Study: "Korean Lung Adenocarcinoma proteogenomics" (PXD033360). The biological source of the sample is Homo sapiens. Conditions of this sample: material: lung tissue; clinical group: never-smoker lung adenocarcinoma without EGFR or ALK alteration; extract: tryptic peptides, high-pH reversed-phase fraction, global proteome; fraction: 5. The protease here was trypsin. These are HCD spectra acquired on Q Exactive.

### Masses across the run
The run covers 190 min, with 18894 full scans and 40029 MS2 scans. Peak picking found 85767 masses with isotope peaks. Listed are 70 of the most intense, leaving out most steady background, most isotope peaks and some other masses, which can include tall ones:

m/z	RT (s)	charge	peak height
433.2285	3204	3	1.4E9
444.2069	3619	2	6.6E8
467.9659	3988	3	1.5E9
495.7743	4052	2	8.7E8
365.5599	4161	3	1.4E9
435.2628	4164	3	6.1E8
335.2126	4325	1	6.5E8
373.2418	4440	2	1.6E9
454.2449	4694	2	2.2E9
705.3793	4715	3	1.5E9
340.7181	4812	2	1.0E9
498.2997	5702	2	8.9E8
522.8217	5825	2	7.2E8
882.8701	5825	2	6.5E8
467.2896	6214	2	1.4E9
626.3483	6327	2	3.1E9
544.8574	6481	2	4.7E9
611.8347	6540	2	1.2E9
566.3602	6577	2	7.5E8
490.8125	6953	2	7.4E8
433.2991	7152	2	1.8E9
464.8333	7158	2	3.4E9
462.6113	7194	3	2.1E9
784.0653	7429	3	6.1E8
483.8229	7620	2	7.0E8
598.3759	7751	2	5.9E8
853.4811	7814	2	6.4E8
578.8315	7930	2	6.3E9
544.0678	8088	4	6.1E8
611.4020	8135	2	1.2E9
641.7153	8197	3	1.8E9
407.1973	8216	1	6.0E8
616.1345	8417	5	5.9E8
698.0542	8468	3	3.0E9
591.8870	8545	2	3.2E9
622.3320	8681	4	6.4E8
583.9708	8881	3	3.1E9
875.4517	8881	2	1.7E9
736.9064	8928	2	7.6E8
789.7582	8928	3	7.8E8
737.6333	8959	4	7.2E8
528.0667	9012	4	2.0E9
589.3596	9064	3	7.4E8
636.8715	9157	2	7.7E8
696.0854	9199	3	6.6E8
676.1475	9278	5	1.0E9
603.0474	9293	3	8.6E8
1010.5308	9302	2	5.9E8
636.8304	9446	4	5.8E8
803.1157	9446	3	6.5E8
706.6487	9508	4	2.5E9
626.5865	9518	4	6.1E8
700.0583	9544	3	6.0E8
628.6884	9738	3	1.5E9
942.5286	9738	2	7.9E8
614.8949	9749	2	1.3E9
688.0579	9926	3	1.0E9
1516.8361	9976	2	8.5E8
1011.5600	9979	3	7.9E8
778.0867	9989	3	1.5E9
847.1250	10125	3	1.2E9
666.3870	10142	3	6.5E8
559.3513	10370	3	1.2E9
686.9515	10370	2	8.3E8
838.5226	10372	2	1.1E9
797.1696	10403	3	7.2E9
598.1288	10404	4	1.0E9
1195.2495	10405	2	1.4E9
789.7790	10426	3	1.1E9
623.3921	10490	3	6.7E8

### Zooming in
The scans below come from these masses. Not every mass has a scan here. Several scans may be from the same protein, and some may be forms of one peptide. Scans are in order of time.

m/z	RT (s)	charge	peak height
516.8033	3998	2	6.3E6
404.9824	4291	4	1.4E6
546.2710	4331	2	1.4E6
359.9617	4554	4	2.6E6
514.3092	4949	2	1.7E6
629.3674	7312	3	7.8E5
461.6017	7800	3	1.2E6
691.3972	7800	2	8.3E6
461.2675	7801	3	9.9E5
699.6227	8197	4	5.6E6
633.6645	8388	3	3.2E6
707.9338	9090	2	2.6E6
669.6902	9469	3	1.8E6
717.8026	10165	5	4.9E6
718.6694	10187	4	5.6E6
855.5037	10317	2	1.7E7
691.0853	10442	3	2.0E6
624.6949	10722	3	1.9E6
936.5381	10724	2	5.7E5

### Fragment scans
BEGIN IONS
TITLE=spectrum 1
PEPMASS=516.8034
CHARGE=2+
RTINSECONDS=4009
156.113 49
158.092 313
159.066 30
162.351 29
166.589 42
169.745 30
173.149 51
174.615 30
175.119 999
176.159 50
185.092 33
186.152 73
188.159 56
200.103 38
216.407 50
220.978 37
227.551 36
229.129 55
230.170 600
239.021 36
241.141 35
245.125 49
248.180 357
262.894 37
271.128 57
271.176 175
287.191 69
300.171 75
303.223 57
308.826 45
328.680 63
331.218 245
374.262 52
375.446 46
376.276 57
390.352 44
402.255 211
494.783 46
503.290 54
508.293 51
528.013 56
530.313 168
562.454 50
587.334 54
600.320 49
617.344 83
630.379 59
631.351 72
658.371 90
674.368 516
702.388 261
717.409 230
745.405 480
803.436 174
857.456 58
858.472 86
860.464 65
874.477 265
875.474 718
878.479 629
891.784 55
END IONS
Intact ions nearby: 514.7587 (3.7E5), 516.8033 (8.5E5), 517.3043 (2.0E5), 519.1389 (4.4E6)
Annotated peaks: 158.092 (y1-NH3) | 175.119 (y1) | 200.103 (internal-AQ) | 230.170 (cleaved tag) | 271.176 (y2-NH3) | 303.223 (a1) | 331.218 (b1) | 374.262 (a2) | 402.255 (b2) | 503.290 (y5) | 508.293 (precursor-NH3(2+)) | 530.313 (b3) | 600.320 (b4-NH3) | 617.344 (b4) | 631.351 (y6) | 674.368 (b5) | 702.388 (y7) | 717.409 (a6) | 745.405 (b6)
Match: [TMT6plex]-TAQSGALR
Certainty: firm
Other possibilities: none
Source protein: Alpha-taxilin (TXLNA, P40222)

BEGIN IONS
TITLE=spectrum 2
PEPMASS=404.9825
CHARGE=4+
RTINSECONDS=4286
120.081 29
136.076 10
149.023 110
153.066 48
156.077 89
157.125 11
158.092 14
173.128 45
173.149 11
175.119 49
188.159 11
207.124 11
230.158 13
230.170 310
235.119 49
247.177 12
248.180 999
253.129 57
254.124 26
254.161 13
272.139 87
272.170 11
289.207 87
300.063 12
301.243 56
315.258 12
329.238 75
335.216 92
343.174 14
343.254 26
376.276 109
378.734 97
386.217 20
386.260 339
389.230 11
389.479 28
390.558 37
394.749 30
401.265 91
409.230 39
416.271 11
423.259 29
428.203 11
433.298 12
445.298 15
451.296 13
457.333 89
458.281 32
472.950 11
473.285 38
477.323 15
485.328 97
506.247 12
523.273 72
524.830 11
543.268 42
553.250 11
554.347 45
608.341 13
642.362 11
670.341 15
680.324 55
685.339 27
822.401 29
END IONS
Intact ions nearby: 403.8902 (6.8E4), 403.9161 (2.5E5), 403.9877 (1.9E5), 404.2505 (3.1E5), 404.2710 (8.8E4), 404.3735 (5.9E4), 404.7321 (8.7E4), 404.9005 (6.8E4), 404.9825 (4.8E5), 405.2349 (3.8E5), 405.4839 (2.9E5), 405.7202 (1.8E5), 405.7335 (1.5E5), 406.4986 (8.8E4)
Annotated peaks: nothing assigned
Match: unidentified

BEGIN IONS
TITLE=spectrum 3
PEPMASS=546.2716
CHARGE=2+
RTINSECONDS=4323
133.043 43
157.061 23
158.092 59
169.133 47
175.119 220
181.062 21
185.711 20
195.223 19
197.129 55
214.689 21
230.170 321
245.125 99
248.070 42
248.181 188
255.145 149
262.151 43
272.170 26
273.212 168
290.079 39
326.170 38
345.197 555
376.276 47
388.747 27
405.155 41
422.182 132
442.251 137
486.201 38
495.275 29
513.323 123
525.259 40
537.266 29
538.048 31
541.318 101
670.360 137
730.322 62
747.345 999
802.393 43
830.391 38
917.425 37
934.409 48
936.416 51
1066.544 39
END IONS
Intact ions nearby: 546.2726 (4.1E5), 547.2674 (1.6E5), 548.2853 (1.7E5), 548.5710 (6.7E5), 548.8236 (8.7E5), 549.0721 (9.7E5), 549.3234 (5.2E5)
Annotated peaks: 133.043 (immonium C(cam)) | 158.092 (y1-NH3) | 169.133 (internal-PV-CO) | 175.119 (y1) | 197.129 (internal-PV) | 230.170 (cleaved tag) | 245.125 (y2-NH3) | 248.070 (internal-C[Carbamidomethyl]S) | 262.151 (y2) | 290.079 (internal-Q[Deamidated]C[Carbamidomethyl]) | 326.170 (internal-PVQ[Deamidated]) | 345.197 (b1) | 405.155 (y3-NH3) | 422.182 (y3) | 442.251 (b2) | 486.201 (internal-PVQ[Deamidated]C[Carbamidomethyl]) | 513.323 (a3) | 537.266 (precursor-H2O(2+)) | 541.318 (b3) | 670.360 (b4) | 730.322 (y6-NH3) | 747.345 (y6) | 802.393 (a5) | 830.391 (b5) | 917.425 (b6)
Match: [TMT6plex]-DPVQ[Deamidated]C[Carbamidomethyl]SR
Certainty: firm
Other possibilities: none
Source protein: Parkinson disease protein 7 (PARK7, Q99497)

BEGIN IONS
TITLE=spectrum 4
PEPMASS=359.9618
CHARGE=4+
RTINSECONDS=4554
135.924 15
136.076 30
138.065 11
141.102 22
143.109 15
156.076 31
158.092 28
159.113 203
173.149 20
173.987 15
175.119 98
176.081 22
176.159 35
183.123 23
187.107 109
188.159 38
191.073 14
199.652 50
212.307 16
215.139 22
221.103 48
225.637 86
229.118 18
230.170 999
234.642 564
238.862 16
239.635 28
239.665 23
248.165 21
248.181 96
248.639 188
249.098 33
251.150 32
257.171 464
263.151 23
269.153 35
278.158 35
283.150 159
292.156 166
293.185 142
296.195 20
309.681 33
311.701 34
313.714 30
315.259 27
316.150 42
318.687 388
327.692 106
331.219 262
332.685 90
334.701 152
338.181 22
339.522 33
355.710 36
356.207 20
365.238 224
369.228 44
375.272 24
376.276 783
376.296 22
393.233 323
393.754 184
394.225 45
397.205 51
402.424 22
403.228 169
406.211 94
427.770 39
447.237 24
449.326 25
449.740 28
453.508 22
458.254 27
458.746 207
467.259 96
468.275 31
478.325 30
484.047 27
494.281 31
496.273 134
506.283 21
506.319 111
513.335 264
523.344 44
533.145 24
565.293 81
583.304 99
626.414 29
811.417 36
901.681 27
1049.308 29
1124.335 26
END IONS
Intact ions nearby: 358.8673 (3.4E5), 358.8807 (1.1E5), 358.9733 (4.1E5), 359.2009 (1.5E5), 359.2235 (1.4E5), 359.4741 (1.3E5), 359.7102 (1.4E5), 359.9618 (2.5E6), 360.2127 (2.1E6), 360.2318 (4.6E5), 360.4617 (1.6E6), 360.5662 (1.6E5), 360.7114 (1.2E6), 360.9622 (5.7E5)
Annotated peaks: 230.170 (cleaved tag) | 239.635 (b2-H2O(2+)) | 248.639 (b2(2+)) | 257.171 (y2(2+)) | 283.150 (b3-H2O(2+)) | 292.156 (b3(2+)) | 313.714 (y3(2+)) | 316.150 (internal-SVE) | 331.219 (a1) | 332.685 (b4-H2O(2+)) | 369.228 (y4-H2O(2+)) | 376.276 (y1) | 397.205 (b5-H2O(2+)) | 406.211 (b5(2+)) | 427.770 (y5(2+)) | 468.275 (a2) | 496.273 (b2) | 513.335 (y2) | 565.293 (b3-H2O) | 583.304 (b3) | 626.414 (y3) | 811.417 (b5)
Match: [TMT6plex]-EHSVELHK[TMT6plex]
Certainty: good
Other possibilities: none
Source protein: Interleukin-33 (IL33, O95760)

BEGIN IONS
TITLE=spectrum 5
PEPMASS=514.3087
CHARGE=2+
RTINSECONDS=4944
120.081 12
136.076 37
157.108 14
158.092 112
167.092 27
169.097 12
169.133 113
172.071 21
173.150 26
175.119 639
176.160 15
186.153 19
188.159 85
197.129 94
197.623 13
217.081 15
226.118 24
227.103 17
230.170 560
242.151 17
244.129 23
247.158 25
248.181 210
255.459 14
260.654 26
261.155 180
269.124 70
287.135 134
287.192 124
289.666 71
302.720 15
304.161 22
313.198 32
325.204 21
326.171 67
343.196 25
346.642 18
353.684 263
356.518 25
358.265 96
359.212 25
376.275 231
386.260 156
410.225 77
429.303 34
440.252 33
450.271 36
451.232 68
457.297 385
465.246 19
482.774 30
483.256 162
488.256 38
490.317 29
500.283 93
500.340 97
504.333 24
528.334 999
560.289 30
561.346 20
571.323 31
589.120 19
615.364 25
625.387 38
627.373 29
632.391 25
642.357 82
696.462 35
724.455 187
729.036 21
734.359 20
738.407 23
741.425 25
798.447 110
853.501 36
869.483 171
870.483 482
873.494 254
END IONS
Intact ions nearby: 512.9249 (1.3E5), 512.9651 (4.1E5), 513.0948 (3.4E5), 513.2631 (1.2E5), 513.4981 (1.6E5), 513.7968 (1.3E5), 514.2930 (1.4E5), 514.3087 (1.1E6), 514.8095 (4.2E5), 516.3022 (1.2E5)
Annotated peaks: 157.108 (y1-H2O) | 158.092 (y1-NH3) | 169.097 (internal-AP) | 169.133 (internal-PV-CO) | 175.119 (y1) | 197.129 (internal-PV) | 230.170 (cleaved tag) | 242.151 (internal-VAA) | 287.135 (y2-NH3) | 287.192 (b1) | 304.161 (y2) | 326.171 (internal-PVE) | 358.265 (a2) | 386.260 (b2) | 429.303 (a3) | 457.297 (b3) | 483.256 (y4-NH3) | 500.283 (y4) | 500.340 (a4) | 528.334 (b4) | 571.323 (y5) | 625.387 (b5) | 642.357 (y6) | 696.462 (a6) | 724.455 (b6) | 741.425 (y7) | 853.501 (b7)
Match: [TMT6plex]-GVAAPVER
Certainty: firm
Other possibilities: none
Source protein: Peptide deformylase, mitochondrial (PDF, Q9HBH1)

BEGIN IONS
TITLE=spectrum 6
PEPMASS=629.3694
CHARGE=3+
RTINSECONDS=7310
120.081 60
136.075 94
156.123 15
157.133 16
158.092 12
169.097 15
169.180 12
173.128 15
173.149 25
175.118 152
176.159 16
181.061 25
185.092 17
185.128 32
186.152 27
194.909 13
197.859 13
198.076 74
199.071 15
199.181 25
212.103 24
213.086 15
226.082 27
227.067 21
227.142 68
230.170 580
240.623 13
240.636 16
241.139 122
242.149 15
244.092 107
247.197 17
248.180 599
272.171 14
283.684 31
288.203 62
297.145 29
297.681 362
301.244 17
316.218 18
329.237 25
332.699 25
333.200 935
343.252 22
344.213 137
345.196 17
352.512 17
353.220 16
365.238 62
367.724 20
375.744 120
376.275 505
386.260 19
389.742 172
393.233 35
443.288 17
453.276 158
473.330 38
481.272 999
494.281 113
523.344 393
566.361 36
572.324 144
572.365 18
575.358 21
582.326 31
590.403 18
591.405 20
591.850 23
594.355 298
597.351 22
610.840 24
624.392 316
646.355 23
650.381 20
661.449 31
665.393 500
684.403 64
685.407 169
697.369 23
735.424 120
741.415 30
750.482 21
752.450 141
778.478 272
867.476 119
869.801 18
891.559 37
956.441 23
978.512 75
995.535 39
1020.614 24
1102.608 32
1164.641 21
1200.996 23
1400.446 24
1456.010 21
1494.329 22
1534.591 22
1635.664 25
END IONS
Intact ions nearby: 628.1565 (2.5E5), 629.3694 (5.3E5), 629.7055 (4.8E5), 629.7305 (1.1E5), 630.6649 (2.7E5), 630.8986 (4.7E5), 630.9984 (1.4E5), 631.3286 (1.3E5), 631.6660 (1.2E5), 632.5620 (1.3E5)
Annotated peaks: 120.081 (immonium F) | 157.133 (internal-IA-CO) | 185.128 (internal-IA) | 230.170 (cleaved tag) | 241.139 (b2(2+)) | 242.149 (internal-IQ) | 244.092 (internal-QD) | 297.681 (b3(2+)) | 316.218 (a1) | 333.200 (b4(2+)) | 344.213 (b1) | 367.724 (y4-H2O(2+)) | 376.275 (y1) | 389.742 (b5(2+)) | 453.276 (a2) | 481.272 (b2) | 523.344 (y2) | 566.361 (a3) | 594.355 (b3) | 624.392 (y3) | 665.393 (b4) | 735.424 (y4-NH3) | 750.482 (a5) | 752.450 (y4) | 778.478 (b5) | 867.476 (y5) | 891.559 (b6) | 978.512 (y6-NH3) | 995.535 (y6)
Match: [TMT6plex]-NHIAIIQDQTFK[TMT6plex]
Certainty: firm
Other possibilities: none
Source protein: Toll-like receptor 5 (TLR5, O60602)

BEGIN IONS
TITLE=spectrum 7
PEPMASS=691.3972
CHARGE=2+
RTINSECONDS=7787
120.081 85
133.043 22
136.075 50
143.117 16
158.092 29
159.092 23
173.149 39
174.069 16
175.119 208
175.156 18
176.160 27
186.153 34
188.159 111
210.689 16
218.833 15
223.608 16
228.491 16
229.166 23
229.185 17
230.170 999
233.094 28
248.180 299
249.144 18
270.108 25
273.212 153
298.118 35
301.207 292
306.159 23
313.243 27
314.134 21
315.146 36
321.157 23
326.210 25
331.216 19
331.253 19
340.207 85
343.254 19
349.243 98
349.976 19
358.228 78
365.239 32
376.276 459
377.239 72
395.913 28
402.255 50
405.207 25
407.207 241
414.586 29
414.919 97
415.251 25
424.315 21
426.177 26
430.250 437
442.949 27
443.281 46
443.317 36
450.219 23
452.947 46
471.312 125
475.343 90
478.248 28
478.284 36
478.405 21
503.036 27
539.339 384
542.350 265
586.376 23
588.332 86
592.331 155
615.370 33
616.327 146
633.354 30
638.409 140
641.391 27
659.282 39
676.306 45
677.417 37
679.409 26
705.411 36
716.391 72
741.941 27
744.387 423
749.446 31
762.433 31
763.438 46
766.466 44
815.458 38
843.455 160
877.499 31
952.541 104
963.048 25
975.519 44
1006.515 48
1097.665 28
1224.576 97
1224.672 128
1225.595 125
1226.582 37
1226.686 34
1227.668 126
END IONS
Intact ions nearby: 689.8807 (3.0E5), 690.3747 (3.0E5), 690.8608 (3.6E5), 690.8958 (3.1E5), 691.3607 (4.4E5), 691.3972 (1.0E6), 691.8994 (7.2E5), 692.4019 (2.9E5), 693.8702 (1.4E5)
Annotated peaks: 136.075 (immonium Y) | 159.092 (immonium W) | 230.170 (cleaved tag) | 273.212 (a1) | 301.207 (b1) | 376.276 (y1) | 402.255 (a2) | 430.250 (b2) | 539.339 (y2) | 588.332 (a3) | 616.327 (b3) | 638.409 (y3) | 716.391 (a4) | 744.387 (b4) | 749.446 (y4-NH3) | 766.466 (y4) | 815.458 (a5) | 843.455 (b5) | 952.541 (y5) | 1006.515 (b6)
Match: [TMT6plex]-AEWQVYK[TMT6plex]
Certainty: firm
Other possibilities: none
Source protein: Transcription factor A, mitochondrial (TFAM, Q00059)

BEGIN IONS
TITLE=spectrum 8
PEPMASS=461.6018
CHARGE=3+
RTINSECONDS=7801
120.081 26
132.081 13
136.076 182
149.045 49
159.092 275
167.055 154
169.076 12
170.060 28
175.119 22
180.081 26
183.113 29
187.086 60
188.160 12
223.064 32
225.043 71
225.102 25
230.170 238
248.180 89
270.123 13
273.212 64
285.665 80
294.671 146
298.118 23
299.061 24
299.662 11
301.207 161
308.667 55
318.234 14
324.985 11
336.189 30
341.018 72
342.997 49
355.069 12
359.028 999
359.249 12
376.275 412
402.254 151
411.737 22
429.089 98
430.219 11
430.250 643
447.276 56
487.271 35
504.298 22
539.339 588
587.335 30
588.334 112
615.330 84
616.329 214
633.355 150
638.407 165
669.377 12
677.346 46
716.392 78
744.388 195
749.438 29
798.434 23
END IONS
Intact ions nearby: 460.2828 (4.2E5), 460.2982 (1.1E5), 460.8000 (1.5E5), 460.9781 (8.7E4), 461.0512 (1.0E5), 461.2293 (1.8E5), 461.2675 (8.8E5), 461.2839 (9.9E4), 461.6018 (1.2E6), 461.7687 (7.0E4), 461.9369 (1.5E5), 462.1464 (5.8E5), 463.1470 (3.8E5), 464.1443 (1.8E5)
Annotated peaks: 136.076 (immonium Y) | 159.092 (immonium W) | 230.170 (cleaved tag) | 273.212 (a1) | 301.207 (b1) | 359.249 (y1-NH3) | 376.275 (y1) | 402.254 (a2) | 430.250 (b2) | 539.339 (y2) | 588.334 (a3) | 616.329 (b3) | 638.407 (y3) | 716.392 (a4) | 744.388 (b4) | 749.438 (y4-NH3)
Match: [TMT6plex]-AEWQVYK[TMT6plex] selected as M+1
Certainty: firm
Other possibilities: none
Source protein: Transcription factor A, mitochondrial (TFAM, Q00059)

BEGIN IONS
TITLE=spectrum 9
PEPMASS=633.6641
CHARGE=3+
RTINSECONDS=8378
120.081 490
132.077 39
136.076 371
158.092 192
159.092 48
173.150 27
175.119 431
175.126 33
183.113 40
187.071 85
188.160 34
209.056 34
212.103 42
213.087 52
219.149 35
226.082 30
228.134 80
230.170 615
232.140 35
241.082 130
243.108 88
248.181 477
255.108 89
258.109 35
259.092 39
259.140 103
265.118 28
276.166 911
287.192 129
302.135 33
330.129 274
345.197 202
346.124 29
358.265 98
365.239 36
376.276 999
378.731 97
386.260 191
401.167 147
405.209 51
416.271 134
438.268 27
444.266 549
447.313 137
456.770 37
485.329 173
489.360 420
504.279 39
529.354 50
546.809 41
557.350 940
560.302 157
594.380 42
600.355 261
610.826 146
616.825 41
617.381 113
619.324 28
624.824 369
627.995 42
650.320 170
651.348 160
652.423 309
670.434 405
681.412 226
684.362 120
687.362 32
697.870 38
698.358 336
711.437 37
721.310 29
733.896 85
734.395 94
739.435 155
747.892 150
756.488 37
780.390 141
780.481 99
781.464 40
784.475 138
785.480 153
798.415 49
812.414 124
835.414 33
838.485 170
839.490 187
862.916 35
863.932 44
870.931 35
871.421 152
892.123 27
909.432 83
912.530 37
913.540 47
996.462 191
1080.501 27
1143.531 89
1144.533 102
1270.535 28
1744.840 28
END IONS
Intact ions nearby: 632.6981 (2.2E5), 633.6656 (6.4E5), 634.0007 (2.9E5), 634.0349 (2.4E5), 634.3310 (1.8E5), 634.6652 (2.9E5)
Annotated peaks: 120.081 (immonium F) | 158.092 (y1-NH3) | 175.119 (y1) | 230.170 (cleaved tag) | 259.140 (y2-NH3) | 276.166 (y2) | 287.192 (b1) | 346.124 (internal-SEE) | 358.265 (a2) | 378.731 (b5(2+)) | 386.260 (b2) | 405.209 (y3) | 485.329 (b3) | 504.279 (y4) | 560.302 (b8(2+)) | 600.355 (b4) | 624.824 (b9(2+)) | 627.995 (precursor-NH3(3+)) | 650.320 (y10(2+)) | 651.348 (y5) | 698.358 (b10(2+)) | 739.435 (b5-NH3) | 747.892 (b11(2+)) | 780.390 (y6) | 812.414 (b12(2+)) | 909.432 (y7) | 996.462 (y8) | 1143.531 (y9) | 1144.533 (y9 isotope)
Match: [TMT6plex]-GVVDRFSEEFVETR
Certainty: firm
Other possibilities: none
Source protein: Sorting nexin-30 (SNX30, Q5VWJ9)

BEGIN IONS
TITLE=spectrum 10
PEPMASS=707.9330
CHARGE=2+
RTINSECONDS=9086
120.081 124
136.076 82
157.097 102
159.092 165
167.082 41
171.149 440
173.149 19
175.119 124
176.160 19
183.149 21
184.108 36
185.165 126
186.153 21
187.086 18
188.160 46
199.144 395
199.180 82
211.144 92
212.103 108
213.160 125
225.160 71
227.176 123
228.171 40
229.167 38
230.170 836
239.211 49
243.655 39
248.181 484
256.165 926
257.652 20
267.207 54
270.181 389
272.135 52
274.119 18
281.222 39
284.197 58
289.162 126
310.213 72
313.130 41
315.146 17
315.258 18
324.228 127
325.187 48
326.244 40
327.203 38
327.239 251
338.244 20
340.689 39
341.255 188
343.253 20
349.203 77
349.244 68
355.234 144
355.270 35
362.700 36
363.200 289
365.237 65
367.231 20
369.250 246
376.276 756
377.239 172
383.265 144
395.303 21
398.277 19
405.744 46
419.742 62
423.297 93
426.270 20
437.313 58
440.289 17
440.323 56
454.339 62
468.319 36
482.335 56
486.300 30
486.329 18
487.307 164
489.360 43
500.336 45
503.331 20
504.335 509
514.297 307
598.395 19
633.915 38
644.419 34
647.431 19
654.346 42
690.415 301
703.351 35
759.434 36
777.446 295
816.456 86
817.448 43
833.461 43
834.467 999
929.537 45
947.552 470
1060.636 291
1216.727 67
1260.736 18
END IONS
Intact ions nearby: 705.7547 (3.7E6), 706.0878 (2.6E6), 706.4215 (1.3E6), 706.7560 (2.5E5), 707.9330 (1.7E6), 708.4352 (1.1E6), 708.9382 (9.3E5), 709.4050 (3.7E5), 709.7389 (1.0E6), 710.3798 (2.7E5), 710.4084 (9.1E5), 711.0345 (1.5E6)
Annotated peaks: 157.097 (internal-VG) | 159.092 (immonium W) | 171.149 (a2) | 185.165 (internal-VL-CO) | 199.144 (b2) | 199.180 (internal-LL-CO) | 213.160 (internal-VL) | 227.176 (internal-LL) | 228.171 (a3) | 230.170 (cleaved tag) | 256.165 (b3) | 270.181 (internal-GVL) | 274.119 (internal-SW) | 284.197 (internal-LLG) | 315.146 (internal-WQ) | 326.244 (internal-VLL) | 327.239 (a4) | 355.234 (b4) | 369.250 (internal-VGVL) | 376.276 (y1) | 383.265 (internal-GVLL) | 440.323 (a5) | 468.319 (b5) | 487.307 (y2-NH3) | 504.335 (y2) | 690.415 (y3) | 759.434 (y4-H2O) | 777.446 (y4) | 816.456 (y5-H2O) | 817.448 (y5-NH3) | 834.467 (y5) | 929.537 (y6-H2O) | 947.552 (y6) | 1060.636 (y7) | 1216.727 (y9)
Match: VVGVLLGSWQK[TMT6plex]
Certainty: firm
Other possibilities: none
Source protein: 26S proteasome non-ATPase regulatory subunit 7 (PSMD7, P51665)

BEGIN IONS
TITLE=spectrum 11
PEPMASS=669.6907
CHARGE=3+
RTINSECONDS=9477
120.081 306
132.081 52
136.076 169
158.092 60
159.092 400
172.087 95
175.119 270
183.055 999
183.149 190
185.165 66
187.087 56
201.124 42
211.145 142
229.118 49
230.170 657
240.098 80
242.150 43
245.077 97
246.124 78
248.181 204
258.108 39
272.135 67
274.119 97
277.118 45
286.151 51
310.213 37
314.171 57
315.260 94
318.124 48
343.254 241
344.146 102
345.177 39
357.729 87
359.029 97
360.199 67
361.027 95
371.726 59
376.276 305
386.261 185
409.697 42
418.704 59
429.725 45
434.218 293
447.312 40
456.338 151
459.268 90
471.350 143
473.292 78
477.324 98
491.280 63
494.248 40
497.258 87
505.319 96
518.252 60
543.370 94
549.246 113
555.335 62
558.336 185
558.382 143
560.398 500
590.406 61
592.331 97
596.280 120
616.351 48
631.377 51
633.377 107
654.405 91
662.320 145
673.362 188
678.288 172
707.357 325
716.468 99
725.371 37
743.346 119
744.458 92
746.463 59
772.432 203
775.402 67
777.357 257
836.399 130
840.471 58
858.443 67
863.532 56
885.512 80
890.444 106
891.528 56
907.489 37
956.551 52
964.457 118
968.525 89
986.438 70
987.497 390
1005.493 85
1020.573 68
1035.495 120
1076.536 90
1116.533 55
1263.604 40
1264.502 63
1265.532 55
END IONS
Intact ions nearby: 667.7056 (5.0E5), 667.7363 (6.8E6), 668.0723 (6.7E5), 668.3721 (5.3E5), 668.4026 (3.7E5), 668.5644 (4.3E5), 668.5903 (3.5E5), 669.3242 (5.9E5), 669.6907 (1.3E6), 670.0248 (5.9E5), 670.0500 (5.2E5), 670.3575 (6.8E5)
Annotated peaks: 120.081 (immonium F) | 158.092 (y1-NH3) | 159.092 (immonium W) | 175.119 (y1) | 230.170 (cleaved tag) | 286.151 (y2-NH3) | 310.213 (internal-PLV) | 344.146 (internal-VED) | 434.218 (y3) | 471.350 (b2) | 494.248 (y8(2+)) | 549.246 (y4) | 558.382 (b3) | 631.377 (internal-K[TMT6plex]SW) | 678.288 (y5) | 716.468 (a4) | 744.458 (b4) | 777.357 (y6) | 863.532 (a5) | 890.444 (y7) | 891.528 (b5) | 987.497 (y8) | 1020.573 (b6) | 1116.533 (y9) | 1263.604 (y10)
Match: LK[TMT6plex]SWFEPLVEDMQR
Certainty: firm
Other possibilities: none
Source protein: Apolipoprotein E (APOE, P02649)

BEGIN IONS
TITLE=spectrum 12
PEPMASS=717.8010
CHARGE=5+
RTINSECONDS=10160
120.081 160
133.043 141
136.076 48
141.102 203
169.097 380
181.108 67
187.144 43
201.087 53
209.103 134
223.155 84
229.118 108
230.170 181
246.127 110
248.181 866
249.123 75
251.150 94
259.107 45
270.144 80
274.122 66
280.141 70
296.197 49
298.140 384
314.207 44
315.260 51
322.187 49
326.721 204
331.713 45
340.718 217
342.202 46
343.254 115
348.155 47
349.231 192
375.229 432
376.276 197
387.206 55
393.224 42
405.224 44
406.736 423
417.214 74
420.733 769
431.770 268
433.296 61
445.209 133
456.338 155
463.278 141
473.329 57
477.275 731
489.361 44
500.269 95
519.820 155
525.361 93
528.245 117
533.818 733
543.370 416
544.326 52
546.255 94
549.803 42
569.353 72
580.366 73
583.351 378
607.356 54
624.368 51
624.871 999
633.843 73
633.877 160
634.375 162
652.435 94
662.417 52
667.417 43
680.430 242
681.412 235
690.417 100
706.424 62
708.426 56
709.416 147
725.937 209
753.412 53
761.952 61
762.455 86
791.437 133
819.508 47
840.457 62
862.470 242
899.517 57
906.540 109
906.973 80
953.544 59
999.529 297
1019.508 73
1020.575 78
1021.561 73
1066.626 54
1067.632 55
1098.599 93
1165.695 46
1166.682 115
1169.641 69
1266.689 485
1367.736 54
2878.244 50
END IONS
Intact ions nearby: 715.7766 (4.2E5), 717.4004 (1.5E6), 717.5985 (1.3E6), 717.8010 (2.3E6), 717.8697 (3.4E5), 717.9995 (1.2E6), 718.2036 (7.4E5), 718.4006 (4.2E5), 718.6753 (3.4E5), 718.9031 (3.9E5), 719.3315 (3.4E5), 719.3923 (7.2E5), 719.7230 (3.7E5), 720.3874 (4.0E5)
Annotated peaks: 120.081 (immonium F) | 133.043 (immonium C(cam)) | 141.102 (internal-PA-CO) | 169.097 (internal-PA) | 181.108 (internal-AH-CO) | 201.087 (internal-AE) | 209.103 (internal-AH) | 230.170 (cleaved tag) | 246.127 (internal-C[Carbamidomethyl]L-CO) | 249.123 (internal-FT) | 274.122 (internal-C[Carbamidomethyl]L) | 280.141 (internal-AHA) | 296.197 (internal-LVT-H2O) | 314.207 (internal-LVT) | 315.260 (a1) | 331.713 (b4-H2O(2+)) | 340.718 (b4(2+)) | 343.254 (b1) | 376.276 (y1) | 387.206 (internal-C[Carbamidomethyl]LL) | 420.733 (b5(2+)) | 456.338 (b2) | 477.275 (b6(2+)) | 525.361 (b3-H2O) | 533.818 (b7(2+)) | 543.370 (b3) | 583.351 (b8(2+)) | 624.871 (b9-H2O(2+)) | 633.877 (b9(2+)) | 634.375 (b9(2+) isotope) | 652.435 (a4) | 662.417 (b4-H2O) | 680.430 (b4) | 681.412 (b10-H2O(2+)) | 690.417 (b10(2+)) | 725.937 (b11(2+)) | 840.457 (b5) | 953.544 (b6) | 1066.626 (b7) | 1067.632 (b7 isotope) | 1165.695 (b8) | 1169.641 (b19-H2O(2+))
Match: [TMT6plex]-LLSHC[Carbamidomethyl]LLVTLAARFPADFTAEAHAAWDK[TMT6plex] selected as M+2
Certainty: good
Other possibilities: none
Source protein: Hemoglobin subunit zeta (HBZ, P02008) (or a close relative)

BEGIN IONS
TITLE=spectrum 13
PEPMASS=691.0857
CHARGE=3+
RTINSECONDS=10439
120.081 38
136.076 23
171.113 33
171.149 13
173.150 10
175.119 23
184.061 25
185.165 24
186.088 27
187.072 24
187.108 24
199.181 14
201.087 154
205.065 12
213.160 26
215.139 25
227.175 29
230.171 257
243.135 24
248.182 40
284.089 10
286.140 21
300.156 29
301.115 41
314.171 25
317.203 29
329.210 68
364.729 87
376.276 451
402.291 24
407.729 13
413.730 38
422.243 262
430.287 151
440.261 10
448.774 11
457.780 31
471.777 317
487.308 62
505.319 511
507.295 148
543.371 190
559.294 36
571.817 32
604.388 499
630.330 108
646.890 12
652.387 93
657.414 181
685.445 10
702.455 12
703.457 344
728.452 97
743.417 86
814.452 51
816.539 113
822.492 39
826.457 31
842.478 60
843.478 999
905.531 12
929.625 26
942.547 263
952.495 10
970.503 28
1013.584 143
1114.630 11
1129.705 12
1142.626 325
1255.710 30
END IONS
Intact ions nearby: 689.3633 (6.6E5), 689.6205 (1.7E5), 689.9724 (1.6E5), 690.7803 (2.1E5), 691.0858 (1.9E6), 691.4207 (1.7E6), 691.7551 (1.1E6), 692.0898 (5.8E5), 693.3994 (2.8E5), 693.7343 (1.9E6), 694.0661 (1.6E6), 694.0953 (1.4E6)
Annotated peaks: 171.113 (internal-VA) | 185.165 (internal-LV-CO) | 186.088 (internal-NA) | 187.072 (internal-AD) | 199.181 (internal-IL-CO) | 201.087 (internal-AE) | 213.160 (internal-LV) | 215.139 (internal-EL-CO) | 227.175 (internal-IL) | 230.171 (cleaved tag) | 243.135 (internal-EL) | 286.140 (internal-ADV) | 300.156 (internal-VAE) | 301.115 (internal-NAD) | 314.171 (internal-AEL) | 317.203 (b1) | 376.276 (y1) | 402.291 (a2) | 430.287 (b2) | 487.308 (y2-H2O) | 505.319 (y2) | 543.371 (b3) | 604.388 (y3) | 657.414 (b4) | 685.445 (y4-H2O) | 703.457 (y4) | 728.452 (b5) | 816.539 (y5) | 826.457 (b6-NH3) | 843.478 (b6) | 929.625 (y6) | 942.547 (b7) | 1013.584 (b8) | 1114.630 (a9) | 1129.705 (y8) | 1142.626 (b9) | 1255.710 (b10)
Match: [TMT6plex]-SILNADVAELLVVEK[TMT6plex]
Certainty: firm
Other possibilities: none
Source protein: Dimethyladenosine transferase 1, mitochondrial (TFB1M, Q8WVM0)

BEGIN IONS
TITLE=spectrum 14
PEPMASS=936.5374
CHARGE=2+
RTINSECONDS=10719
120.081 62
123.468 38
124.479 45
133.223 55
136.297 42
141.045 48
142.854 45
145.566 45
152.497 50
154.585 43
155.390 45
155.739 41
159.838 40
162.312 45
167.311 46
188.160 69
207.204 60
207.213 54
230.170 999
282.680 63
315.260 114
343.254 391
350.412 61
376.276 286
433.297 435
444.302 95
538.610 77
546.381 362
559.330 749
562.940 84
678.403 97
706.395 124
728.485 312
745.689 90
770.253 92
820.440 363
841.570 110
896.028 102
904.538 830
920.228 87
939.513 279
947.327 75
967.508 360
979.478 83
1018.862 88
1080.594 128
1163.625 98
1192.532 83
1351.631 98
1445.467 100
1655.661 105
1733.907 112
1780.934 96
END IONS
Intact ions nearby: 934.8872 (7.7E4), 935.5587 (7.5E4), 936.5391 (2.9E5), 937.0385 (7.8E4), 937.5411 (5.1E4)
Annotated peaks: 120.081 (immonium F) | 230.170 (cleaved tag) | 315.260 (a1) | 343.254 (b1) | 376.276 (y1) | 433.297 (y2) | 444.302 (b2) | 546.381 (y3) | 559.330 (b3) | 678.403 (a4) | 706.395 (b4) | 728.485 (y5-CH4SO) | 820.440 (b5) | 841.570 (y6-CH4SO) | 904.538 (precursor-CH4SO(2+)) | 939.513 (a6) | 967.508 (b6) | 1080.594 (b7) | 1163.625 (b8-CH4SO)
Match: [TMT6plex]-LTDFNFLM[Oxidation]VLGK[TMT6plex]
Certainty: firm
Other possibilities: none
Source protein: Protein kinase C alpha type (PRKCA, P17252) (or a close relative)

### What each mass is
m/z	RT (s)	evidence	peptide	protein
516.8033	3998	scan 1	[TMT6plex]-TAQSGALR	TXLNA
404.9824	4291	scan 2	unknown	-
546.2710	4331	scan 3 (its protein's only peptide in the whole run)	[TMT6plex]-DPVQ[Deamidated]C[Carbamidomethyl]SR	PARK7 (rests on one peptide)
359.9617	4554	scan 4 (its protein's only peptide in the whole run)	[TMT6plex]-EHSVELHK[TMT6plex]	IL33 (rests on one peptide)
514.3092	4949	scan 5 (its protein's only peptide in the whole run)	[TMT6plex]-GVAAPVER	PDF (rests on one peptide)
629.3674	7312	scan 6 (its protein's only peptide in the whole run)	[TMT6plex]-NHIAIIQDQTFK[TMT6plex]	TLR5 (rests on one peptide)
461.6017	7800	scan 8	[TMT6plex]-AEWQVYK[TMT6plex] selected as M+1	TFAM
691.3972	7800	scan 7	[TMT6plex]-AEWQVYK[TMT6plex]	TFAM
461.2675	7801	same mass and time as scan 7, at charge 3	[TMT6plex]-AEWQVYK[TMT6plex]	TFAM
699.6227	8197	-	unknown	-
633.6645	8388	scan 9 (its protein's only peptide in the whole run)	[TMT6plex]-GVVDRFSEEFVETR	SNX30 (rests on one peptide)
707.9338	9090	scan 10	VVGVLLGSWQK[TMT6plex]	PSMD7
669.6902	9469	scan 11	LK[TMT6plex]SWFEPLVEDMQR	APOE
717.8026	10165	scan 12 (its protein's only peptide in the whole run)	[TMT6plex]-LLSHC[Carbamidomethyl]LLVTLAARFPADFTAEAHAAWDK[TMT6plex] selected as M+2	HBZ (or a close relative) (rests on one peptide)
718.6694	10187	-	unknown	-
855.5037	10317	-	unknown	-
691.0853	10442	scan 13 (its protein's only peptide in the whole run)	[TMT6plex]-SILNADVAELLVVEK[TMT6plex]	TFB1M (rests on one peptide)
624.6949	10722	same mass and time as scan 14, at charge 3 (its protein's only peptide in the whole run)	[TMT6plex]-LTDFNFLM[Oxidation]VLGK[TMT6plex]	PRKCA (or a close relative) (rests on one peptide)
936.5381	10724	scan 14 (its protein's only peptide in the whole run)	[TMT6plex]-LTDFNFLM[Oxidation]VLGK[TMT6plex]	PRKCA (or a close relative) (rests on one peptide)